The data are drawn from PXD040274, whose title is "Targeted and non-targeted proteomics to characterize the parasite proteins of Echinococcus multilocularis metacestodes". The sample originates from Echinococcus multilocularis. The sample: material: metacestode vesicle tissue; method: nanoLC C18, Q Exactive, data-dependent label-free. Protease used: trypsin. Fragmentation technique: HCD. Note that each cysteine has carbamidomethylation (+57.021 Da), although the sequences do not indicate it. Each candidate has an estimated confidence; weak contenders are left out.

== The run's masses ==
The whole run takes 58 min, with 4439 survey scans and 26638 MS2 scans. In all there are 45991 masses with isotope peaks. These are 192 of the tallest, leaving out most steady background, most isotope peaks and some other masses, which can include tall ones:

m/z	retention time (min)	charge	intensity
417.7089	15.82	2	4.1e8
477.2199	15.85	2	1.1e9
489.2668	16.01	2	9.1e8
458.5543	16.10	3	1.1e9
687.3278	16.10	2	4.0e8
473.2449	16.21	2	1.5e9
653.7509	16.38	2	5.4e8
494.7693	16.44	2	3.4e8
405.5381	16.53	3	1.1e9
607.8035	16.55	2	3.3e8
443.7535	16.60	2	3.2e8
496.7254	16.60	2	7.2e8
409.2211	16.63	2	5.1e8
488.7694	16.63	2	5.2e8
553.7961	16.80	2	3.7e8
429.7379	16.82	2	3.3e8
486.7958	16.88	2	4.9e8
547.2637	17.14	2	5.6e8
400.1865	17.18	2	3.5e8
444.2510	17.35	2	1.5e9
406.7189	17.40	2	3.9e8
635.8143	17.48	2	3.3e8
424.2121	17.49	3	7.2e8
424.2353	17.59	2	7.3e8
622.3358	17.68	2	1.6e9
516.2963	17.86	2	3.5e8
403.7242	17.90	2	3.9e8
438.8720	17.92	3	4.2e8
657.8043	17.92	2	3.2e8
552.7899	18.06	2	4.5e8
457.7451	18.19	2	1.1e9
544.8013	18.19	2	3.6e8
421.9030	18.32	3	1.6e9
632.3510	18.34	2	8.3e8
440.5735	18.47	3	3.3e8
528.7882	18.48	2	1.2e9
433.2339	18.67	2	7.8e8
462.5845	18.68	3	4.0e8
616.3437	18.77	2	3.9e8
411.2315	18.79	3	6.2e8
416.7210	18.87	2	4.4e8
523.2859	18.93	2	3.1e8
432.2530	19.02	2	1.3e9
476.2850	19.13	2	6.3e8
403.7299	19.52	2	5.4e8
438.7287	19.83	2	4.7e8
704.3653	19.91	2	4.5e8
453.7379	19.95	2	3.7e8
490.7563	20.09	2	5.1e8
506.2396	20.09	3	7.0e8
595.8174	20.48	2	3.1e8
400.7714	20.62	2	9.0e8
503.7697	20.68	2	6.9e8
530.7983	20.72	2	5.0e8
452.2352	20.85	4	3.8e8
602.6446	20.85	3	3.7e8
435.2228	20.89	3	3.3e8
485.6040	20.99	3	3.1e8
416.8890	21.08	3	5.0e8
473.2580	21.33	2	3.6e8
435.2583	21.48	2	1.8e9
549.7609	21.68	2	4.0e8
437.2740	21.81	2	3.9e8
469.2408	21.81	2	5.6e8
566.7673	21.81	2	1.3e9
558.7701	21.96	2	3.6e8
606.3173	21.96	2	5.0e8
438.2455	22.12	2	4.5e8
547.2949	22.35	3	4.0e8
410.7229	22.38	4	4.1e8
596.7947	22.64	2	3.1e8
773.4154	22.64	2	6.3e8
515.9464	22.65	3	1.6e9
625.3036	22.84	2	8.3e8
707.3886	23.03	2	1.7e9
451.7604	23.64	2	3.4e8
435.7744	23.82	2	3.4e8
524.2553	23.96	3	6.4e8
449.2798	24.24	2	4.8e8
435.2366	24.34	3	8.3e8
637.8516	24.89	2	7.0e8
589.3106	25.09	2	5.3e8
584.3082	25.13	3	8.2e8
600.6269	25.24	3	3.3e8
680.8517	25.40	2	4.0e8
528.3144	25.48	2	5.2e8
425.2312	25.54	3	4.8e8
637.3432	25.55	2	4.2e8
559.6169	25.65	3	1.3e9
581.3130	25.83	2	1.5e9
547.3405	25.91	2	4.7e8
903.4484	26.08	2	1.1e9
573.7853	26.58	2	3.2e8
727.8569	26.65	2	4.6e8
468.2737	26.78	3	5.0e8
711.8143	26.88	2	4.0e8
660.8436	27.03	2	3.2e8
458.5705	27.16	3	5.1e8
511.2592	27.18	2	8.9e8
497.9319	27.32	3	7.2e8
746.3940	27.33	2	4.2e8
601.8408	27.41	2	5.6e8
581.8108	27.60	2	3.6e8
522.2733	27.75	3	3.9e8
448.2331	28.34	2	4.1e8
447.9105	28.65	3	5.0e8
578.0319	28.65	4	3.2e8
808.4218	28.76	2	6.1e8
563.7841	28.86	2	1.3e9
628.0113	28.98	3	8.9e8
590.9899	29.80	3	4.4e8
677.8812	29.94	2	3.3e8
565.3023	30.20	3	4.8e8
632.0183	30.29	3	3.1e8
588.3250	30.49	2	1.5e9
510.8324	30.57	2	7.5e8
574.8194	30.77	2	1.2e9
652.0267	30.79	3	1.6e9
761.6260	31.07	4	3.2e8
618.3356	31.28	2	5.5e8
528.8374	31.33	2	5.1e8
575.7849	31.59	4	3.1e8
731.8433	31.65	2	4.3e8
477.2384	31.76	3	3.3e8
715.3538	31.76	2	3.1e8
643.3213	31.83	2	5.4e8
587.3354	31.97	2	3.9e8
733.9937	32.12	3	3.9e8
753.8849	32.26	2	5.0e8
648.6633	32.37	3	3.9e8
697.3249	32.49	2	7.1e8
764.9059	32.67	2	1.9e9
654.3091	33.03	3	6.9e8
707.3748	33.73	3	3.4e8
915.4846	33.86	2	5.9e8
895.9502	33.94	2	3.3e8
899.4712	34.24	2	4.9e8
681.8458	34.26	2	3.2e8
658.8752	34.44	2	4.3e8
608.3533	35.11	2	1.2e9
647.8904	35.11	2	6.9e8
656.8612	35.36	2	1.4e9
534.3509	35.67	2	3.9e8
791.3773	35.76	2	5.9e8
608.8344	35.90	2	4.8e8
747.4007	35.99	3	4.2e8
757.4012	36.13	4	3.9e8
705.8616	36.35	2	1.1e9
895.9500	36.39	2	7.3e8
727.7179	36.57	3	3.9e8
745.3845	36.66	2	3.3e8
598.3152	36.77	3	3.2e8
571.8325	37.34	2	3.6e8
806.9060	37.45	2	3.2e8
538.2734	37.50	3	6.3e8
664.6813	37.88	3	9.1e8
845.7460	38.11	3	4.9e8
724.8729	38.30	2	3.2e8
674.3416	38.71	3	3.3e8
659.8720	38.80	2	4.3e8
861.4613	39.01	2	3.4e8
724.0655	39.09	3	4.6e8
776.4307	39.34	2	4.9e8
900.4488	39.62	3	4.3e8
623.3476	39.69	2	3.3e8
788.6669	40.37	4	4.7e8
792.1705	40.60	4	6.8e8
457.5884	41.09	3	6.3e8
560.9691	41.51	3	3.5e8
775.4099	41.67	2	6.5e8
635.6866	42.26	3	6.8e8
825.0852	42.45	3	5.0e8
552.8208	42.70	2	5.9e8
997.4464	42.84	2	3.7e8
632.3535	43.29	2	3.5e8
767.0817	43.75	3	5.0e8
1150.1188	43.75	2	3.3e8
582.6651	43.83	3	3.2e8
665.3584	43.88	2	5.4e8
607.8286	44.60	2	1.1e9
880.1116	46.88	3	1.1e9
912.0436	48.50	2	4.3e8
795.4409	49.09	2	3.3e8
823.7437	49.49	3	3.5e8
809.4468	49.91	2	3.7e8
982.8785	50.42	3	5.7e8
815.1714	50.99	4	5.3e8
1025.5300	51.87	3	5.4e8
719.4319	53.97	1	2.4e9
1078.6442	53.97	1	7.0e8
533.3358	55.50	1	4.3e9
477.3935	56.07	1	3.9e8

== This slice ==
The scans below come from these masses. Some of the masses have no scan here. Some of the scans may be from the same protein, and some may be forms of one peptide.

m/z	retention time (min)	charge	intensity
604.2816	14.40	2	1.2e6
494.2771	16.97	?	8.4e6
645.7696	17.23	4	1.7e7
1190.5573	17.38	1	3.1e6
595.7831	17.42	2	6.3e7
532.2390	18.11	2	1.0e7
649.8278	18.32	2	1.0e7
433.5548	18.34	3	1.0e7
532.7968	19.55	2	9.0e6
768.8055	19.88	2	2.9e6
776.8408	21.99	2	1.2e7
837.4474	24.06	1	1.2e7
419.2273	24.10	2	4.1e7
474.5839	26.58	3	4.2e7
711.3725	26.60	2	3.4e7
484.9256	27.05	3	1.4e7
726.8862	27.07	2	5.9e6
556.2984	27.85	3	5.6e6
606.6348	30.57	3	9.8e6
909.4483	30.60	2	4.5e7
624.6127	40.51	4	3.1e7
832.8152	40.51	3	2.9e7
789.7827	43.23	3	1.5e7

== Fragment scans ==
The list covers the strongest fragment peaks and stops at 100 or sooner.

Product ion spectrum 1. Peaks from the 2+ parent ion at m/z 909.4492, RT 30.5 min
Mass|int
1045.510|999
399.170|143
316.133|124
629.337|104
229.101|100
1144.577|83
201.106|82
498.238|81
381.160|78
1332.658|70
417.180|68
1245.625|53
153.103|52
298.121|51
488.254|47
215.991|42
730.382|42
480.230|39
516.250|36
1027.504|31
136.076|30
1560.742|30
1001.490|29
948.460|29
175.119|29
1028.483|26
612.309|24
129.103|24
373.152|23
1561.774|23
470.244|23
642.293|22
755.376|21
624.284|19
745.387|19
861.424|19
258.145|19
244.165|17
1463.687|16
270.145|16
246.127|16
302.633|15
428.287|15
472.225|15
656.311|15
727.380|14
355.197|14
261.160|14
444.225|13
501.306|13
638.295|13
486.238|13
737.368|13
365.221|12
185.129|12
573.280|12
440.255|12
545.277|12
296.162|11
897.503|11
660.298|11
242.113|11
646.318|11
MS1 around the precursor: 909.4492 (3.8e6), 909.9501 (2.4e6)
Possible peptides:
  SGIPMSTVPSMTPGTAQR (confidence 0.99)
Annotation:
y1: 175.119
int(PM-CO): 201.106
int(PM): 229.101
b3: 258.145
int(PMS-H2O): 298.121
int(PMS): 316.133
b4: 355.197
int(PMST): 417.180
b5: 486.238
int(PMSTV): 516.250
y6-NH3: 612.309
y6: 629.337
b7-H2O: 656.311
y7: 730.382
b8-H2O: 755.376
y8: 861.424
y9: 948.460
y10-H2O: 1027.504
y10-NH3: 1028.483
y10: 1045.510
y11: 1144.577
y12: 1245.625
y13: 1332.658
y14: 1463.687
y15: 1560.742

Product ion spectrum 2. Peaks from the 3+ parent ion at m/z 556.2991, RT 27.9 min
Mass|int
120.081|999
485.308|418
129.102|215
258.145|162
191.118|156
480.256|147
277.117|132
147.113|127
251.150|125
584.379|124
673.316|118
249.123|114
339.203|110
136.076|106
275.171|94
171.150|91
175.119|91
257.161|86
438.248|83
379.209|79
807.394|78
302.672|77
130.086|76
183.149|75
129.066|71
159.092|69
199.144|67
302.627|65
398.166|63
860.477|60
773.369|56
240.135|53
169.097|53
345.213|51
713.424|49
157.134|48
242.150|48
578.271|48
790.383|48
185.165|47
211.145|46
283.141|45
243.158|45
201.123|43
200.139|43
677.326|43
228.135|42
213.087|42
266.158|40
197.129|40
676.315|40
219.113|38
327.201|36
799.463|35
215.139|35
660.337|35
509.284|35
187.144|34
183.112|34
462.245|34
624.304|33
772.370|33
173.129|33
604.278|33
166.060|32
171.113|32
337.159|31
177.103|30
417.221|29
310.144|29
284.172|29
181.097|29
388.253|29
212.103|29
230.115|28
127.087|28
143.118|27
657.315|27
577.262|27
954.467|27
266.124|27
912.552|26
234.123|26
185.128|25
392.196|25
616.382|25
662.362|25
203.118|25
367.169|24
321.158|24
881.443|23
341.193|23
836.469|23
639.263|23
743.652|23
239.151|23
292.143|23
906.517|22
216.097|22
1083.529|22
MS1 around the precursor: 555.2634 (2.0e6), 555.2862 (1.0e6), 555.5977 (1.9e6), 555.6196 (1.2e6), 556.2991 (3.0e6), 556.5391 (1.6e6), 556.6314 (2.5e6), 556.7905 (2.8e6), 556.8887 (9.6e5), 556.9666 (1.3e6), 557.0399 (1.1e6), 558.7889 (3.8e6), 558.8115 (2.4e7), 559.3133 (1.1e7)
Possible peptides:
  LHQTPTEFEVPIQK (confidence 0.99)
Annotation:
immonium F: 120.081
y1-H2O: 129.102
y1-NH3: 130.086
y1: 147.113
int(PI-CO): 183.149
int(VP): 197.129
int(PI): 211.145
int(QT-H2O): 212.103
int(QT): 230.115
int(IQ): 242.150
y4 2+: 243.158
int(EF-CO): 249.123
b2: 251.150
y2-H2O: 257.161
y2-NH3: 258.145
int(HQ): 266.124
y2: 275.171
int(EF): 277.117
int(PIQ): 339.203
int(HQT): 367.169
b3: 379.209
y3: 388.253
b4-H2O: 462.245
b4: 480.256
y4: 485.308
y5: 584.379
b6-H2O: 660.337
y6: 713.424
b7-NH3: 790.383
b7: 807.394
y7: 860.477
b8: 954.467

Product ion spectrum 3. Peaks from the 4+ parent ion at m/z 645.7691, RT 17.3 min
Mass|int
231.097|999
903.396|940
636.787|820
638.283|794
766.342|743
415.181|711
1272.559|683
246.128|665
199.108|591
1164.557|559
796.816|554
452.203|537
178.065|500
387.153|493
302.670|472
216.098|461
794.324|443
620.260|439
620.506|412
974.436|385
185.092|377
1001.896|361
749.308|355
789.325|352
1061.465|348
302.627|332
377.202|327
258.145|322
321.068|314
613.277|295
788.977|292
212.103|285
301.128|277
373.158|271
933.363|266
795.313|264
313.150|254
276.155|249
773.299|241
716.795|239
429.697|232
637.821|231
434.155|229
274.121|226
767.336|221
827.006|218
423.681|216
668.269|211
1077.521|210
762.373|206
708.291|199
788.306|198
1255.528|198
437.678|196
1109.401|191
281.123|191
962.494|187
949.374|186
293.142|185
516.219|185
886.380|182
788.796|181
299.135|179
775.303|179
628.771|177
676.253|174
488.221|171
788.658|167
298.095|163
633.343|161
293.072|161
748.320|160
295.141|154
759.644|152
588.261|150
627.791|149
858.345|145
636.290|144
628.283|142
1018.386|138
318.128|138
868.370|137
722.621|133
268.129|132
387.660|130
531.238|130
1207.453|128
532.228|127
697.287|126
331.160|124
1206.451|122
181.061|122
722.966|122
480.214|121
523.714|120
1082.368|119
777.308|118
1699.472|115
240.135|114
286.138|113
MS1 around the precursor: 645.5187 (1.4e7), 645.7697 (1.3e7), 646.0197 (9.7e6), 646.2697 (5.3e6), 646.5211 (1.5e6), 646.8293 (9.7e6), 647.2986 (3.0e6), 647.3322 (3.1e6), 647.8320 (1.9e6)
Possible peptides:
  TPSQYHCICCPNSAHQCTTEK with an M+1 precursor (confidence 0.99)
Annotation:
int(PS): 185.092
b2: 199.108
int(PN): 212.103
int(SQ): 216.098
int(TE): 231.097
int(CI-CO): 246.128
a3: 258.145
b3-H2O: 268.129
int(CI): 274.121
y2: 276.155
int(PNS-H2O): 281.123
b3: 286.138
int(CC-CO): 293.072
int(PSQ-H2O): 295.141
int(HC): 298.095
int(PNS): 299.135
int(YH): 301.128
int(PSQ): 313.150
int(CC): 321.068
y3: 377.202
int(CIC): 434.155
b7 2+: 437.678
y7 2+: 452.203
int(SQYH): 516.219
y9 2+: 531.238
y10 2+: 588.261
int(PSQYH): 613.277
y5-H2O: 620.260
y11 2+: 636.787
y5: 638.283
y16 3+: 668.269
b6-NH3: 697.287
y12-NH3 2+: 708.291
y12 2+: 716.795
y17 3+: 722.621
y6-H2O: 748.320
y6-NH3: 749.308
y6: 766.342
int(PSQYHC): 773.299
y13-NH3 2+: 788.306
y19 3+: 794.324
y13 2+: 796.816
y7-NH3: 886.380
y7: 903.396
y15 2+: 933.363
y8: 974.436
y16 2+: 1001.896
y9: 1061.465
y11-NH3: 1255.528
y11: 1272.559

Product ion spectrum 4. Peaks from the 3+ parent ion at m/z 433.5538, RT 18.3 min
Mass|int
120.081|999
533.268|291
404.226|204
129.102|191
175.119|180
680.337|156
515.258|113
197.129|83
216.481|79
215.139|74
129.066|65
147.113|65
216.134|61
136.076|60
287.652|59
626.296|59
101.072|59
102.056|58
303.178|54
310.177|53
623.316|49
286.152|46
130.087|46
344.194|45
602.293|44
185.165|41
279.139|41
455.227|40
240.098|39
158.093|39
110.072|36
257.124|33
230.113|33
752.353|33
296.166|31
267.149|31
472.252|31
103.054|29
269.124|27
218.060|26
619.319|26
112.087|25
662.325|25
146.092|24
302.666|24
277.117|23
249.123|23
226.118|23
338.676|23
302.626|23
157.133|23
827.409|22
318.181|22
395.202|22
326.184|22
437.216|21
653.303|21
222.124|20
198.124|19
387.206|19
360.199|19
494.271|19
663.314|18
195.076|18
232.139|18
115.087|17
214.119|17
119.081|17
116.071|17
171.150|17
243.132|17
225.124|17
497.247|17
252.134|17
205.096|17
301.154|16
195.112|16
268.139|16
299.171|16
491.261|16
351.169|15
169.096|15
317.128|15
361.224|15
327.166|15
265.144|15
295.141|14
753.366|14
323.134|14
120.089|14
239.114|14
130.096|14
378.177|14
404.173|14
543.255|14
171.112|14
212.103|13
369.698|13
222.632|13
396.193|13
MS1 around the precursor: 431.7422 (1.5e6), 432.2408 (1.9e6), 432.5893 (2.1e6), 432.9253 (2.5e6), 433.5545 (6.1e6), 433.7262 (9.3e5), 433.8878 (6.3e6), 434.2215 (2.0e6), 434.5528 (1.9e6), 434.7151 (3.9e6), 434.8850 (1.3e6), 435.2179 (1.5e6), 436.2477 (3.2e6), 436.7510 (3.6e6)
Possible peptides:
  SKQQFFETQR (confidence 0.98)
Annotation:
immonium Q: 101.072
immonium E: 102.056
immonium R-NH3: 112.087
immonium F: 120.081
y1-NH3: 158.093
y1: 175.119
b2-H2O: 198.124
int(TQ-H2O): 212.103
b2: 216.134
int(TQ): 230.113
int(FE-CO): 249.123
int(QQ): 257.124
int(FE): 277.117
y2-NH3: 286.152
y2: 303.178
b3-H2O: 326.184
b3-NH3: 327.166
b3: 344.194
y3: 404.226
b4-NH3: 455.227
b4: 472.252
y4-H2O: 515.258
y4: 533.268
b5-NH3: 602.293
b5: 619.319
y5-H2O: 662.325
y5-NH3: 663.314
y5: 680.337
y6: 827.409

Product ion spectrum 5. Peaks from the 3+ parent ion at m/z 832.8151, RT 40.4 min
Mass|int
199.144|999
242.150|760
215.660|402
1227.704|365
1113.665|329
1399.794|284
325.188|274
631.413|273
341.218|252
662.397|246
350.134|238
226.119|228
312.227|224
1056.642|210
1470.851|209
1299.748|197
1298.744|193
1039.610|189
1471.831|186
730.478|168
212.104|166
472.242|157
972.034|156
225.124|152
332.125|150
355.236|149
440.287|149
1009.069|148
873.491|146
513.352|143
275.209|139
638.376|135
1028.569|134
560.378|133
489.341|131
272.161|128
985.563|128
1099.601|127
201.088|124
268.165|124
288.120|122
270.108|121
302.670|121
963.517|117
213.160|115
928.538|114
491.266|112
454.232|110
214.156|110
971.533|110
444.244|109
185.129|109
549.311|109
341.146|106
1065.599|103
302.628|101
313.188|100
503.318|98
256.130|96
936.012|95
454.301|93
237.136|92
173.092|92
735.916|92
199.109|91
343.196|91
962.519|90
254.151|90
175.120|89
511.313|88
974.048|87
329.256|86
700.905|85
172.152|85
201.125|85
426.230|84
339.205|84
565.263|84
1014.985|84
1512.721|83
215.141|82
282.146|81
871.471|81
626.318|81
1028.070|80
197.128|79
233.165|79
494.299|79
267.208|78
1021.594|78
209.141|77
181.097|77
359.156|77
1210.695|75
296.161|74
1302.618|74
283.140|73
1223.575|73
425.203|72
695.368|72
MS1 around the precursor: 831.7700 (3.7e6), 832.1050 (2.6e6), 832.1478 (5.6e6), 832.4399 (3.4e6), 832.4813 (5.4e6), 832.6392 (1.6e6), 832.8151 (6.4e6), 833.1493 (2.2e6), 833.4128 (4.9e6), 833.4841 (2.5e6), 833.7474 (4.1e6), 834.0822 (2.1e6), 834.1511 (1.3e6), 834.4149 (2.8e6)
Possible peptides:
  VVLQLAESALATANGPTQVAATLKK with an M+2 precursor (confidence 0.99)
Annotation:
b2: 199.144
int(VAA): 242.150
int(SAL-H2O): 254.151
int(GPT): 256.130
int(AES-H2O): 270.108
int(SAL): 272.161
y2: 275.209
int(AES): 288.120
b3: 312.227
int(QLA): 313.188
int(VLQ): 341.218
int(SALA): 343.196
int(LQL): 355.236
int(AESA): 359.156
b4: 440.287
int(VLQL): 454.301
y4: 489.341
y5: 560.378
y6: 631.413
y7: 730.478
y15 2+: 735.916
y19 2+: 936.012
y20-H2O 2+: 962.519
y20 2+: 971.533
y20 2+ M+1: 972.034
y21 2+: 1028.070
y21 2+ M+1: 1028.569
y10-NH3: 1039.610
y10: 1056.642
y11: 1113.665
y12-NH3: 1210.695
y12: 1227.704
y13: 1298.744
y13 M+1: 1299.748
y14: 1399.794

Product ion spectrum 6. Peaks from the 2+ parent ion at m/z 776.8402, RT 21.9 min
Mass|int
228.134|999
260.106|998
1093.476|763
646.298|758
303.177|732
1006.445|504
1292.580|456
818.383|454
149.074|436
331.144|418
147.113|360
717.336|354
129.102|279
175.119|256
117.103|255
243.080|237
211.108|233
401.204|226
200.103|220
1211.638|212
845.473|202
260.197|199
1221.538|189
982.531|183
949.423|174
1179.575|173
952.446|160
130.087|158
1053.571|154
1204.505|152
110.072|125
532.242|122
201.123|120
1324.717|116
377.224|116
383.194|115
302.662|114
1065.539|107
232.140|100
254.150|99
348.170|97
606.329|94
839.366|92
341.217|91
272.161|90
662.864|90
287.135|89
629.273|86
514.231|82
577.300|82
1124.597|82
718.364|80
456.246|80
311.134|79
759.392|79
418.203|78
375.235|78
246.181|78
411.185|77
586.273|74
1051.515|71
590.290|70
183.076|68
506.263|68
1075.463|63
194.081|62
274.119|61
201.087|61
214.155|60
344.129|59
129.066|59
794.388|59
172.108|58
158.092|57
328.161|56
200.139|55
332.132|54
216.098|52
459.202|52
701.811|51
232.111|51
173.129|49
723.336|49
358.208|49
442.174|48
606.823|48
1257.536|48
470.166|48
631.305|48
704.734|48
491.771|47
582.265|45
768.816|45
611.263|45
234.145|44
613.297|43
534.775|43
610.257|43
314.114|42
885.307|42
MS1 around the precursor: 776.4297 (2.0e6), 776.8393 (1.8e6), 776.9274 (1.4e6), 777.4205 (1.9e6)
Possible peptides:
  MQAQSGMTAPMDAGR with an M+1 precursor (confidence 0.99)
Annotation:
int(AG): 129.066
y1-NH3: 158.092
int(QA-CO): 172.108
y1: 175.119
int(QA): 200.103
int(QS): 216.098
a2: 232.111
y2: 232.140
b2-NH3: 243.080
b2: 260.106
int(AQS): 287.135
y3: 303.177
b3-NH3: 314.114
int(QAQ): 328.161
b3: 331.144
int(PMD): 344.129
y4: 418.203
b4-NH3: 442.174
b4: 459.202
y6-NH3: 629.273
y6: 646.298
y14-H2O 2+: 701.811
y7: 717.336
y8: 818.383
y9: 949.423
y10: 1006.445
y11-H2O: 1075.463
y11: 1093.476
y12-NH3: 1204.505
y12: 1221.538
y13: 1292.580

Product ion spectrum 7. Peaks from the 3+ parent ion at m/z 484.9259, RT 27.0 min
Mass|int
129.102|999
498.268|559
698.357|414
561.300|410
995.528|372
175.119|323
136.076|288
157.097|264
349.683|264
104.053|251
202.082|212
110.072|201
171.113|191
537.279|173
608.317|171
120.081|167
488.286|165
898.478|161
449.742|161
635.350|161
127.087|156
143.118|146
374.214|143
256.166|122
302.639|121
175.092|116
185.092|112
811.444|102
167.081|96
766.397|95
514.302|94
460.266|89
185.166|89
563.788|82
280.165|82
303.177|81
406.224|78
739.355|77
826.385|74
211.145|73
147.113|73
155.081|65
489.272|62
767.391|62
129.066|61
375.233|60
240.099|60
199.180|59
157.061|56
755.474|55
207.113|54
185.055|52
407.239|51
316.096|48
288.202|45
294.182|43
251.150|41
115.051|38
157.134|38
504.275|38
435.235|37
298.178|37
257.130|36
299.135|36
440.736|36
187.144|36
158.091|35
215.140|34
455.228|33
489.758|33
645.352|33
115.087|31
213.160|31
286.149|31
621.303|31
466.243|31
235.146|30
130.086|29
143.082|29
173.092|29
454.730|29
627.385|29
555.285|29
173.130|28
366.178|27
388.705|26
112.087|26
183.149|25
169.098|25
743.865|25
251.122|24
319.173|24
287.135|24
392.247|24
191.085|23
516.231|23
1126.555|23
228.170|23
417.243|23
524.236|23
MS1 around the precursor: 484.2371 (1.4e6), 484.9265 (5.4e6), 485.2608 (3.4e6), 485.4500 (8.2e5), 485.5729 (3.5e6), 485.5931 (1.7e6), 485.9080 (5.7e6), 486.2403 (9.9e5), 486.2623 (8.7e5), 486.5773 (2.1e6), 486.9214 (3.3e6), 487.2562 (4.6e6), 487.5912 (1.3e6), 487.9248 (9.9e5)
Possible peptides:
  GVVAMPSLHGEVTR (confidence 0.99)
Annotation:
immonium M: 104.053
immonium H: 110.072
immonium R-NH3: 112.087
a2: 129.102
int(VA-CO): 143.118
b2: 157.097
y1-NH3: 158.091
int(PS-H2O): 167.081
int(VA): 171.113
y1: 175.119
int(PS): 185.092
a3: 228.170
int(LH): 251.150
b3: 256.166
int(PSL-H2O): 280.165
int(PSL): 298.178
y6 2+: 349.683
y3: 375.233
y7 2+: 406.224
int(PSLH): 435.235
y8-H2O 2+: 440.736
y8 2+: 449.742
b10-H2O 2+: 466.243
y9-NH3 2+: 489.758
y9 2+: 498.268
y4: 504.275
y5: 561.300
y10 2+: 563.788
int(PSLHGE): 621.303
y6: 698.357
y7: 811.444
y8: 898.478
y9: 995.528
Likely interfering peptide: AGAGSATLSMAYAGAR, 3+, precursor 485.57. Ions: b2 129.066, y3 303.177, y4 374.214, y5 537.279, y6 608.317, y7 739.355, y8 826.385

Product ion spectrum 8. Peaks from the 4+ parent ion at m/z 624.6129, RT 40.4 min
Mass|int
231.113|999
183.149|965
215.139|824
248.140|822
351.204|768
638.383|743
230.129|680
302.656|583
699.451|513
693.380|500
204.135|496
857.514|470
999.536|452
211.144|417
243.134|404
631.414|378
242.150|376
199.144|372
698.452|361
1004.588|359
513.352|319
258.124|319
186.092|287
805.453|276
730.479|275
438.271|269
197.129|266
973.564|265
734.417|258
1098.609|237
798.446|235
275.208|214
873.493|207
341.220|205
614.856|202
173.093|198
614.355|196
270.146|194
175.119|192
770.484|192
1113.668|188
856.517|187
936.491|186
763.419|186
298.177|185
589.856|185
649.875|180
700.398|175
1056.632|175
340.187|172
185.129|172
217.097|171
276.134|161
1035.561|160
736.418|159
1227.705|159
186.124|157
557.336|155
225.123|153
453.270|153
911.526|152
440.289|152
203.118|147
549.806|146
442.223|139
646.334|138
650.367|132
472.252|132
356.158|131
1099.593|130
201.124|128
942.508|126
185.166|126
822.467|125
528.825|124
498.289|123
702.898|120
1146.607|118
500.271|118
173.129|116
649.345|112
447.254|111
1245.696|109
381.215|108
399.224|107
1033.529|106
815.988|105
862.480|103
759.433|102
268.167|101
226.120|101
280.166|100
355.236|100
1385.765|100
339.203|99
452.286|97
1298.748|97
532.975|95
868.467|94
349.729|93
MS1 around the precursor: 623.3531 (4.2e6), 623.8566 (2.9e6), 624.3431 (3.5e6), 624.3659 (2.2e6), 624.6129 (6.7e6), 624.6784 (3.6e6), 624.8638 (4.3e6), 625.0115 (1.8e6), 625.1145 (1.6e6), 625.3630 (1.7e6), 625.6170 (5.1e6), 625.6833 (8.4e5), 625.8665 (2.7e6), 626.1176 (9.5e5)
Possible peptides:
  VVLQLAESALATANGPTQVAATLKK with an M+1 precursor (confidence 0.90)
Annotation:
b2: 199.144
y6 3+: 211.144
y2: 275.208
b4: 440.289
y10 2+: 528.825
y11 2+: 557.336
y12 2+: 614.355
y12 2+ M+1: 614.856
y6: 631.414
y13 2+: 649.875
y14 2+: 700.398
y7: 730.479
b7-NH3: 736.418
b8-H2O: 822.467
y18-H2O 2+: 862.480
b9: 911.526
y10: 1056.632
y11: 1113.668
y12: 1227.705
y13: 1298.748

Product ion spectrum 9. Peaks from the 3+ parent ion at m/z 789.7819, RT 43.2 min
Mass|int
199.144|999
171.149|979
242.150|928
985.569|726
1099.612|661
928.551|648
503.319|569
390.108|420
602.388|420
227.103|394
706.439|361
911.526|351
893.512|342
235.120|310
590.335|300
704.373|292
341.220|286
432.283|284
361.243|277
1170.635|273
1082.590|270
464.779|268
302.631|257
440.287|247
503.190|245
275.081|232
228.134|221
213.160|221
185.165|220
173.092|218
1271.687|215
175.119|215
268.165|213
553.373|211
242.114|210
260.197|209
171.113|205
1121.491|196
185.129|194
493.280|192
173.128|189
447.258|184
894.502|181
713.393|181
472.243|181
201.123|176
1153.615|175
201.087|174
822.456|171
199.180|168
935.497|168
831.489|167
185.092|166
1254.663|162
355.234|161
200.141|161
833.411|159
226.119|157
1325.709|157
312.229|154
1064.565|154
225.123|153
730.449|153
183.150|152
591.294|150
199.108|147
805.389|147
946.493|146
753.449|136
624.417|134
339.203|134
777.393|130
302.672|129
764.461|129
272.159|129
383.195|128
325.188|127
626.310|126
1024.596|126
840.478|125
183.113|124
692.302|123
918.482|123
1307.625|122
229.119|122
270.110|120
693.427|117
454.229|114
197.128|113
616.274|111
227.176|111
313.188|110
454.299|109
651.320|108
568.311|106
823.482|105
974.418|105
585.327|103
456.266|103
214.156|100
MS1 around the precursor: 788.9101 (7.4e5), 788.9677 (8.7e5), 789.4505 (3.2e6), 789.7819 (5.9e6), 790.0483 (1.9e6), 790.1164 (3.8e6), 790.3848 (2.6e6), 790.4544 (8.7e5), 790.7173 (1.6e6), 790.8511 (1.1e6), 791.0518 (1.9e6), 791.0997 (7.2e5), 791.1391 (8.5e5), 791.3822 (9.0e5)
Possible peptides:
  VVLQLAESALATANGPTQVAATLK with an M+1 precursor (confidence 0.99)
Annotation:
int(VA): 171.113
a2: 171.149
int(AT): 173.092
int(LA): 185.129
int(VL-CO): 185.165
int(PT): 199.108
b2: 199.144
int(QV-CO): 200.141
int(AE): 201.087
int(VL): 213.160
int(LQ-CO): 214.156
int(QV): 228.134
int(LQ): 242.150
y2: 260.197
int(SAL): 272.159
b3: 312.229
int(QLA): 313.188
int(VLQ): 341.220
int(LQL): 355.234
y3: 361.243
y4: 432.283
b4: 440.287
y9-NH3 2+: 456.266
y9 2+: 464.779
y10 2+: 493.280
y5: 503.319
b5: 553.373
int(PTQVAA): 568.311
y6: 602.388
b6: 624.417
y7: 730.449
b7: 753.449
y8: 831.489
b8: 840.478
b9-H2O: 893.512
b9-NH3: 894.502
b9: 911.526
y9: 928.551
y10: 985.569
b10: 1024.596
y11-NH3: 1082.590
y11: 1099.612
y12-NH3: 1153.615
y12: 1170.635
y13-NH3: 1254.663
y13: 1271.687
y14-NH3: 1325.709

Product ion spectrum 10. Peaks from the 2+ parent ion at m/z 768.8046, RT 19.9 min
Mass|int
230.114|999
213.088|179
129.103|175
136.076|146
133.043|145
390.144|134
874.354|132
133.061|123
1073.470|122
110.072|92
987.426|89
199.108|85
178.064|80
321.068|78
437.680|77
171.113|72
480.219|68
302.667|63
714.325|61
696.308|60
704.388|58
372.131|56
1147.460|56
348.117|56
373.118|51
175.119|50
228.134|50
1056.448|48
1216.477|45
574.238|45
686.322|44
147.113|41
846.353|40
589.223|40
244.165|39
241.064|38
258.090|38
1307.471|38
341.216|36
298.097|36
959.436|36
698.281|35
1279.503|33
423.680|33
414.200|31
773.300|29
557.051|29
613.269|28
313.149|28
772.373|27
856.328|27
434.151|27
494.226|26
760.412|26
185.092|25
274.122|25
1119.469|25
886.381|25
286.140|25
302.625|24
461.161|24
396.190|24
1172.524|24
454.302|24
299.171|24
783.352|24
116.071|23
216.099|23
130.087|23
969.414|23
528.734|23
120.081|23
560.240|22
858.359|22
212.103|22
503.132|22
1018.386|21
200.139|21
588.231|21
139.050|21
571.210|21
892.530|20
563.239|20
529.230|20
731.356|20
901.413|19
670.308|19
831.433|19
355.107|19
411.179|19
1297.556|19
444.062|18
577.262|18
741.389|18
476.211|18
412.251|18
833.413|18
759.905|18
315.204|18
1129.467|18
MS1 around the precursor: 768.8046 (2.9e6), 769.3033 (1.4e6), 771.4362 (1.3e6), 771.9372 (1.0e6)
Possible peptides:
  TPSQYHCICCPN (confidence 0.99)
Annotation:
immonium H: 110.072
immonium C(cam): 133.043
y1: 133.061
immonium Y: 136.076
a2: 171.113
int(PS): 185.092
b2: 199.108
y2-H2O: 212.103
y2-NH3: 213.088
int(SQ): 216.099
y2: 230.114
int(CP): 258.090
int(CI): 274.122
b3: 286.140
int(HC): 298.097
int(PSQ): 313.149
int(CC): 321.068
y3-H2O: 372.131
y3-NH3: 373.118
y3: 390.144
b4-H2O: 396.190
int(HCI): 411.179
b4: 414.200
int(CIC): 434.151
b7 2+: 437.680
int(YHC): 461.161
int(PSQY): 476.211
b8 2+: 494.226
b5-NH3: 560.240
int(HCIC): 571.210
b9 2+: 574.238
b5: 577.262
int(QYHC): 589.223
int(PSQYH): 613.269
a6: 686.322
b6-H2O: 696.308
b6: 714.325
int(PSQYHC): 773.300
a7: 846.353
b7: 874.354
a8: 959.436
b8-H2O: 969.414
b8: 987.426
a9: 1119.469
b9-H2O: 1129.467
b9: 1147.460

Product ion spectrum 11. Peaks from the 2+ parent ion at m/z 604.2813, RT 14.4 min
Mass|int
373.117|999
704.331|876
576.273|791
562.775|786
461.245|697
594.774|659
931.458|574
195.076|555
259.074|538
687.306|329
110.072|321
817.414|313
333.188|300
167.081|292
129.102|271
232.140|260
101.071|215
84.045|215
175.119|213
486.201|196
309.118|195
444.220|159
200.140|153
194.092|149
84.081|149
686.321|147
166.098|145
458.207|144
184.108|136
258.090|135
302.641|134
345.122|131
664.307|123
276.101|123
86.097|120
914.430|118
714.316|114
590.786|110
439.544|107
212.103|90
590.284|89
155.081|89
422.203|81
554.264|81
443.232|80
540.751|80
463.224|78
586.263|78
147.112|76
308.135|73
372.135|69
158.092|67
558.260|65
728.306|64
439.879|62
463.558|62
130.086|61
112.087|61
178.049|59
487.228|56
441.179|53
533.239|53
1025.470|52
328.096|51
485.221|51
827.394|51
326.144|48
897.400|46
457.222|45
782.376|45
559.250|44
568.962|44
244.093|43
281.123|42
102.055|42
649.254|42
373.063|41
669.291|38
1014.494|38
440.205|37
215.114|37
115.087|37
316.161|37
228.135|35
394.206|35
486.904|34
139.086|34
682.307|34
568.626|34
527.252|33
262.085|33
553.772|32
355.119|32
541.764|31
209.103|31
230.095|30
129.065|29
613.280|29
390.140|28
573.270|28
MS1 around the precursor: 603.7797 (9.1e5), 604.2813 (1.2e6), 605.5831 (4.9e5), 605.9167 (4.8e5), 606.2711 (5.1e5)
Possible peptides:
  QM(+15.99)NLQDQTGR with an M+1 precursor (confidence 0.99)
Annotation:
immonium Q-NH3: 84.045
immonium L/I: 86.097
a1: 101.071
immonium R-NH3: 112.087
y1-NH3: 158.092
y1: 175.119
int(NL-CO): 200.140
b2-CH4SO: 212.103
y2-NH3: 215.114
int(NL): 228.135
y2: 232.140
int(QD): 244.093
b2-H2O: 258.090
b2-NH3: 259.074
int(M(+15.99)N): 262.085
b2: 276.101
y3-NH3: 316.161
b3-CH4SO: 326.144
y3: 333.188
b3-H2O: 372.135
b3-NH3: 373.117
b3: 390.140
y4-H2O: 443.232
y4-NH3: 444.220
y8-H2O 2+: 457.222
y4: 461.245
b4-H2O: 485.221
b4-NH3: 486.201
y5-H2O: 558.260
y5-NH3: 559.250
y5: 576.273
parent-H2O 2+: 594.774
b5-H2O: 613.280
y6-H2O: 686.321
y6-NH3: 687.306
y6: 704.331
b6-H2O: 728.306
y7: 817.414
y8-NH3: 914.430
y8: 931.458
y9-CH4SO: 1014.494

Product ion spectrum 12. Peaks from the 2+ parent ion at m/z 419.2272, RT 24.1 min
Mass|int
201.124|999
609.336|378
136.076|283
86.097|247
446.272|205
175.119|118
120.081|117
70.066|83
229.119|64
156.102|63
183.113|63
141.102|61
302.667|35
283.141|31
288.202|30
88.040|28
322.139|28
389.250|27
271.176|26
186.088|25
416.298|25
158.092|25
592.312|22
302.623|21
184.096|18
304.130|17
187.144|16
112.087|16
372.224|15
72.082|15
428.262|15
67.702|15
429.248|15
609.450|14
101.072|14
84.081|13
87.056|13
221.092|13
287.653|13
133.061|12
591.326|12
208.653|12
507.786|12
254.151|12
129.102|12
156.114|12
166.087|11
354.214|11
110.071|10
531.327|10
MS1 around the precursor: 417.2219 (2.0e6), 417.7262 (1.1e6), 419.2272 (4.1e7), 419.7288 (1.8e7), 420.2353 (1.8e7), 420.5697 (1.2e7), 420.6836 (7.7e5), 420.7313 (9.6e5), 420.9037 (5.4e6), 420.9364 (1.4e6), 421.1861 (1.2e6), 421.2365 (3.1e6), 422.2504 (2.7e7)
Possible peptides:
  DIYGTLR (confidence 0.99)
Annotation:
immonium L/I: 86.097
a1: 88.040
immonium R-NH3: 112.087
immonium Y: 136.076
y1-NH3: 158.092
y1: 175.119
a2: 201.124
int(YG): 221.092
b2: 229.119
y2-NH3: 271.176
y2: 288.202
int(YGT-H2O): 304.130
int(YGT): 322.139
y3-NH3: 372.224
y3: 389.250
y4-H2O: 428.262
y4-NH3: 429.248
y4: 446.272
y5-H2O: 591.326
y5-NH3: 592.312
y5: 609.336

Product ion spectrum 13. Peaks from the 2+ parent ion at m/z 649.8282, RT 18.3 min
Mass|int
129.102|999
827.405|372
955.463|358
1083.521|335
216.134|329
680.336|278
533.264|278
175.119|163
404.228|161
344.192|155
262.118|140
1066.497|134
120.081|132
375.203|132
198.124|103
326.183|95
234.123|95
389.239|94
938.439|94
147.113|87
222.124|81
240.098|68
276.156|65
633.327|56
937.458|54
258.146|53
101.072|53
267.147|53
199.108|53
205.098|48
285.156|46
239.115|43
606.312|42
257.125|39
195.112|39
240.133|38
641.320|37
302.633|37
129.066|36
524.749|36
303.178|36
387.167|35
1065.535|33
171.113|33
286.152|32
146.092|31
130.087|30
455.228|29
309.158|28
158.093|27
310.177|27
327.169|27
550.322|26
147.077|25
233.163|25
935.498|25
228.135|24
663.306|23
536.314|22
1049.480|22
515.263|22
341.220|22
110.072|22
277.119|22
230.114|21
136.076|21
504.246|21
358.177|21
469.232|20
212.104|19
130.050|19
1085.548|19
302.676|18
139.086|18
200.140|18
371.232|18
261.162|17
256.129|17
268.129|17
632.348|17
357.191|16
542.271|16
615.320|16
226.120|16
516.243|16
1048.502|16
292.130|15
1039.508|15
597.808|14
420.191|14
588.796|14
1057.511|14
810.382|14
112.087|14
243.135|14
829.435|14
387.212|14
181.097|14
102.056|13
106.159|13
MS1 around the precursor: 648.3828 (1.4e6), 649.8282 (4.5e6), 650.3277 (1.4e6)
The same neutral mass as scan 4, at another charge and at about the same time. Recurring here: scan 4's b2, b3, y1, y2, y3, y4, y5 and y6.
Possible peptides:
  SKQQFFETQR (confidence 0.99)
Annotation:
immonium Q: 101.072
immonium E: 102.056
immonium R-NH3: 112.087
immonium F: 120.081
y1-NH3: 158.093
y1: 175.119
b2-H2O: 198.124
b2-NH3: 199.108
int(TQ-H2O): 212.104
b2: 216.134
int(TQ): 230.114
int(QQ): 257.125
int(FE): 277.119
y2-NH3: 286.152
y2: 303.178
b3-H2O: 326.183
b3-NH3: 327.169
b3: 344.192
y3: 404.228
b4-NH3: 455.228
y7-H2O 2+: 469.232
y4-H2O: 515.263
y4-NH3: 516.243
y4: 533.264
y9 2+: 606.312
parent-NH3 2+: 641.320
y5-NH3: 663.306
y5: 680.336
y6-NH3: 810.382
y6: 827.405
y7-H2O: 937.458
y7-NH3: 938.439
y7: 955.463
y8-NH3: 1066.497
y8: 1083.521

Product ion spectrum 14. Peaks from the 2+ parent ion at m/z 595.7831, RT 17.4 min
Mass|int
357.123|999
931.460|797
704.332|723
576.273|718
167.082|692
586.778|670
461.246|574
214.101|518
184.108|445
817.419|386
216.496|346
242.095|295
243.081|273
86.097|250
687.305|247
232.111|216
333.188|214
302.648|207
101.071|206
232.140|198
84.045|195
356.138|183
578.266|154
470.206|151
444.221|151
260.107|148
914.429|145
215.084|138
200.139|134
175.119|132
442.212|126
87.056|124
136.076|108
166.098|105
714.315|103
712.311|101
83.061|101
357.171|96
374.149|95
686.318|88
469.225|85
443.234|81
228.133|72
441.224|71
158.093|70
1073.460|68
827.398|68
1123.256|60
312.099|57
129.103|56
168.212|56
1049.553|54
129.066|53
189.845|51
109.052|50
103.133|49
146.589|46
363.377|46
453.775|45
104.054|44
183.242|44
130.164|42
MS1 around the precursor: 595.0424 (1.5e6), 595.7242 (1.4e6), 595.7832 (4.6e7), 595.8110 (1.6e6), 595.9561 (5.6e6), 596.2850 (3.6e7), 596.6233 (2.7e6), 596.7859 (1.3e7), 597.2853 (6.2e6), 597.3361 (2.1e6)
Possible peptides:
  QMNLQDQTGR (confidence 0.99)
Annotation:
immonium Q-NH3: 84.045
immonium L/I: 86.097
immonium N: 87.056
a1: 101.071
immonium M: 104.054
y1-NH3: 158.093
y1: 175.119
int(NL-CO): 200.139
int(NL): 228.133
a2: 232.111
y2: 232.140
b2-H2O: 242.095
b2-NH3: 243.081
b2: 260.107
y3: 333.188
b3-H2O: 356.138
b3-NH3: 357.123
b3: 374.149
y4-H2O: 443.234
y4-NH3: 444.221
y4: 461.246
b4-H2O: 469.225
b4-NH3: 470.206
y5: 576.273
parent-H2O 2+: 586.778
y6-H2O: 686.318
y6-NH3: 687.305
y6: 704.332
b6-H2O: 712.311
y7: 817.419
y8-NH3: 914.429
y8: 931.460

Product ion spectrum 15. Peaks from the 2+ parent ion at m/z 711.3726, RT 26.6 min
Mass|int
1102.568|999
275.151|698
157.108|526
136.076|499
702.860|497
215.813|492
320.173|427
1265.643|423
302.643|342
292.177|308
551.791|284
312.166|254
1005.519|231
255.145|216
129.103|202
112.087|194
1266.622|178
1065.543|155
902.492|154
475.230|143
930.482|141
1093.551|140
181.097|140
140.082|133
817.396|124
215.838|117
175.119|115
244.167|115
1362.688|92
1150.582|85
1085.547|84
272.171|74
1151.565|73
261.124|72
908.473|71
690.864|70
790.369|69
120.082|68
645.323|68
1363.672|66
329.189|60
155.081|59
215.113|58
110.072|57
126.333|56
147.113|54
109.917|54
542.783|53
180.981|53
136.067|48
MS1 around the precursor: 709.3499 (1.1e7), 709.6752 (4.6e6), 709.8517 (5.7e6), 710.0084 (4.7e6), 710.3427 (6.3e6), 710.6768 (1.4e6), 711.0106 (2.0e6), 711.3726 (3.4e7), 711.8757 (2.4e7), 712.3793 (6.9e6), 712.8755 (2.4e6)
Possible peptides:
  RYPPMATIYGPR (confidence 0.99)
Annotation:
immonium R-NH3: 112.087
immonium Y: 136.076
int(GP): 155.081
y1-H2O: 157.108
y1: 175.119
y2-NH3: 255.145
int(YP): 261.124
y2: 272.171
a2: 292.177
y3-NH3: 312.166
b2: 320.173
y3: 329.189
y4-NH3: 475.230
y10-H2O 2+: 542.783
y10 2+: 551.791
b5: 645.323
parent-NH3 2+: 702.860
b7: 817.396
a8: 902.492
y8: 908.473
b8: 930.482
y9: 1005.519
y10-NH3: 1085.547
b9: 1093.551
y10: 1102.568
b10: 1150.582
y11: 1265.643

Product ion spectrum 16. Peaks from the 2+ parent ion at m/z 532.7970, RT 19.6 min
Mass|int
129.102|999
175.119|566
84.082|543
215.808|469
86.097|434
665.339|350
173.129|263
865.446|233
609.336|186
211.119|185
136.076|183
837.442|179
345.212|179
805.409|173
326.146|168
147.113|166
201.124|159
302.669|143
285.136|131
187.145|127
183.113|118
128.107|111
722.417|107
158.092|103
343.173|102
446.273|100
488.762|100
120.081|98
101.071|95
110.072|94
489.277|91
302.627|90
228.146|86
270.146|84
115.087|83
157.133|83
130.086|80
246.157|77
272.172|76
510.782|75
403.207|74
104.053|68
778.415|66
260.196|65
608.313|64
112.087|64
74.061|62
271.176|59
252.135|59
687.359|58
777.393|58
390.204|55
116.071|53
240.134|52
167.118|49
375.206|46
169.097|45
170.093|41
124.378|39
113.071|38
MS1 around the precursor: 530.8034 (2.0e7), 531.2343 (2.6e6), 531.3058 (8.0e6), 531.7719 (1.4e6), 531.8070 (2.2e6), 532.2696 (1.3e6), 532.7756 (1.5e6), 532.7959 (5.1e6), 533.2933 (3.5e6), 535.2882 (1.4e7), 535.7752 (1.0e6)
Relative to scan 12, this peptide measures about 227.14 Da heavier. Recurring here: scan 12's y1, y4 and y5.
Possible peptides:
  ARDIYGTLR (confidence 0.99)
Annotation:
immonium T: 74.061
immonium L/I: 86.097
immonium R-NH3: 112.087
immonium Y: 136.076
y1-NH3: 158.092
y1: 175.119
b2-NH3: 211.119
b2: 228.146
y2-NH3: 271.176
b3-NH3: 326.146
b3: 343.173
y4: 446.273
y8-NH3 2+: 488.762
y5: 609.336
y6: 722.417
b7: 777.393
y7: 837.442

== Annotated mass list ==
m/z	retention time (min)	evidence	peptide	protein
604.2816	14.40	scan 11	QM(+15.99)NLQDQTGR with an M+1 precursor	Dynein light chain type 1 2 (A0A068YI72)
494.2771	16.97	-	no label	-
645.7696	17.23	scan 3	TPSQYHCICCPNSAHQCTTEK with an M+1 precursor	Dynein light chain type 1 2 (A0A068YI72)
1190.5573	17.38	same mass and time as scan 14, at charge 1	QMNLQDQTGR	Dynein light chain type 1 2 (A0A068YI72)
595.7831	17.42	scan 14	QMNLQDQTGR	Dynein light chain type 1 2 (A0A068YI72)
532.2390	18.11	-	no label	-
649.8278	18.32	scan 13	SKQQFFETQR	Dynein light chain type 1 2 (A0A068YI72)
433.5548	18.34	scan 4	SKQQFFETQR	Dynein light chain type 1 2 (A0A068YI72)
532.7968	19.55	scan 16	ARDIYGTLR	Dynein light chain type 1 2 (A0A068YI72)
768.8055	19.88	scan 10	TPSQYHCICCPN	Dynein light chain type 1 2 (A0A068YI72)
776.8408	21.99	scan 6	MQAQSGMTAPMDAGR with an M+1 precursor	Dynein light chain type 1 2 (A0A068YI72)
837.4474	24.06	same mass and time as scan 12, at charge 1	DIYGTLR	Dynein light chain type 1 2 (A0A068YI72)
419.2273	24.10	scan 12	DIYGTLR	Dynein light chain type 1 2 (A0A068YI72)
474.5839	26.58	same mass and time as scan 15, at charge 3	RYPPMATIYGPR	Dynein light chain type 1 2 (A0A068YI72)
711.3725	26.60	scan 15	RYPPMATIYGPR	Dynein light chain type 1 2 (A0A068YI72)
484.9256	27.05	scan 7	GVVAMPSLHGEVTR	Dynein light chain type 1 2 (A0A068YI72)
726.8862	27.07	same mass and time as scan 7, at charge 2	GVVAMPSLHGEVTR	Dynein light chain type 1 2 (A0A068YI72)
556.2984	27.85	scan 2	LHQTPTEFEVPIQK	Dynein light chain type 1 2 (A0A068YI72)
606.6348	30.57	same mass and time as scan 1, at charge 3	SGIPMSTVPSMTPGTAQR	Dynein light chain type 1 2 (A0A068YI72)
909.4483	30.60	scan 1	SGIPMSTVPSMTPGTAQR	Dynein light chain type 1 2 (A0A068YI72)
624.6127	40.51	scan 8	VVLQLAESALATANGPTQVAATLKK with an M+1 precursor	Dynein light chain type 1 2 (A0A068YI72)
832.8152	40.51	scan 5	VVLQLAESALATANGPTQVAATLKK with an M+2 precursor	Dynein light chain type 1 2 (A0A068YI72)
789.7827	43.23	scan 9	VVLQLAESALATANGPTQVAATLK with an M+1 precursor	Dynein light chain type 1 2 (A0A068YI72)

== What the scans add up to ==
- Scans 1, 2, 3, 4, 5, 6, 7, 8, 9, 10, 11, 12, 13, 14, 15 and 16: 13 peptides of Dynein light chain type 1 2 (EmuJ_000967000, A0A068YI72). These scans cover residues 200-209, 244-252, 313-342, 353-373, 409-433, 435-448, 487-500 and 538-562 of its 613 residues.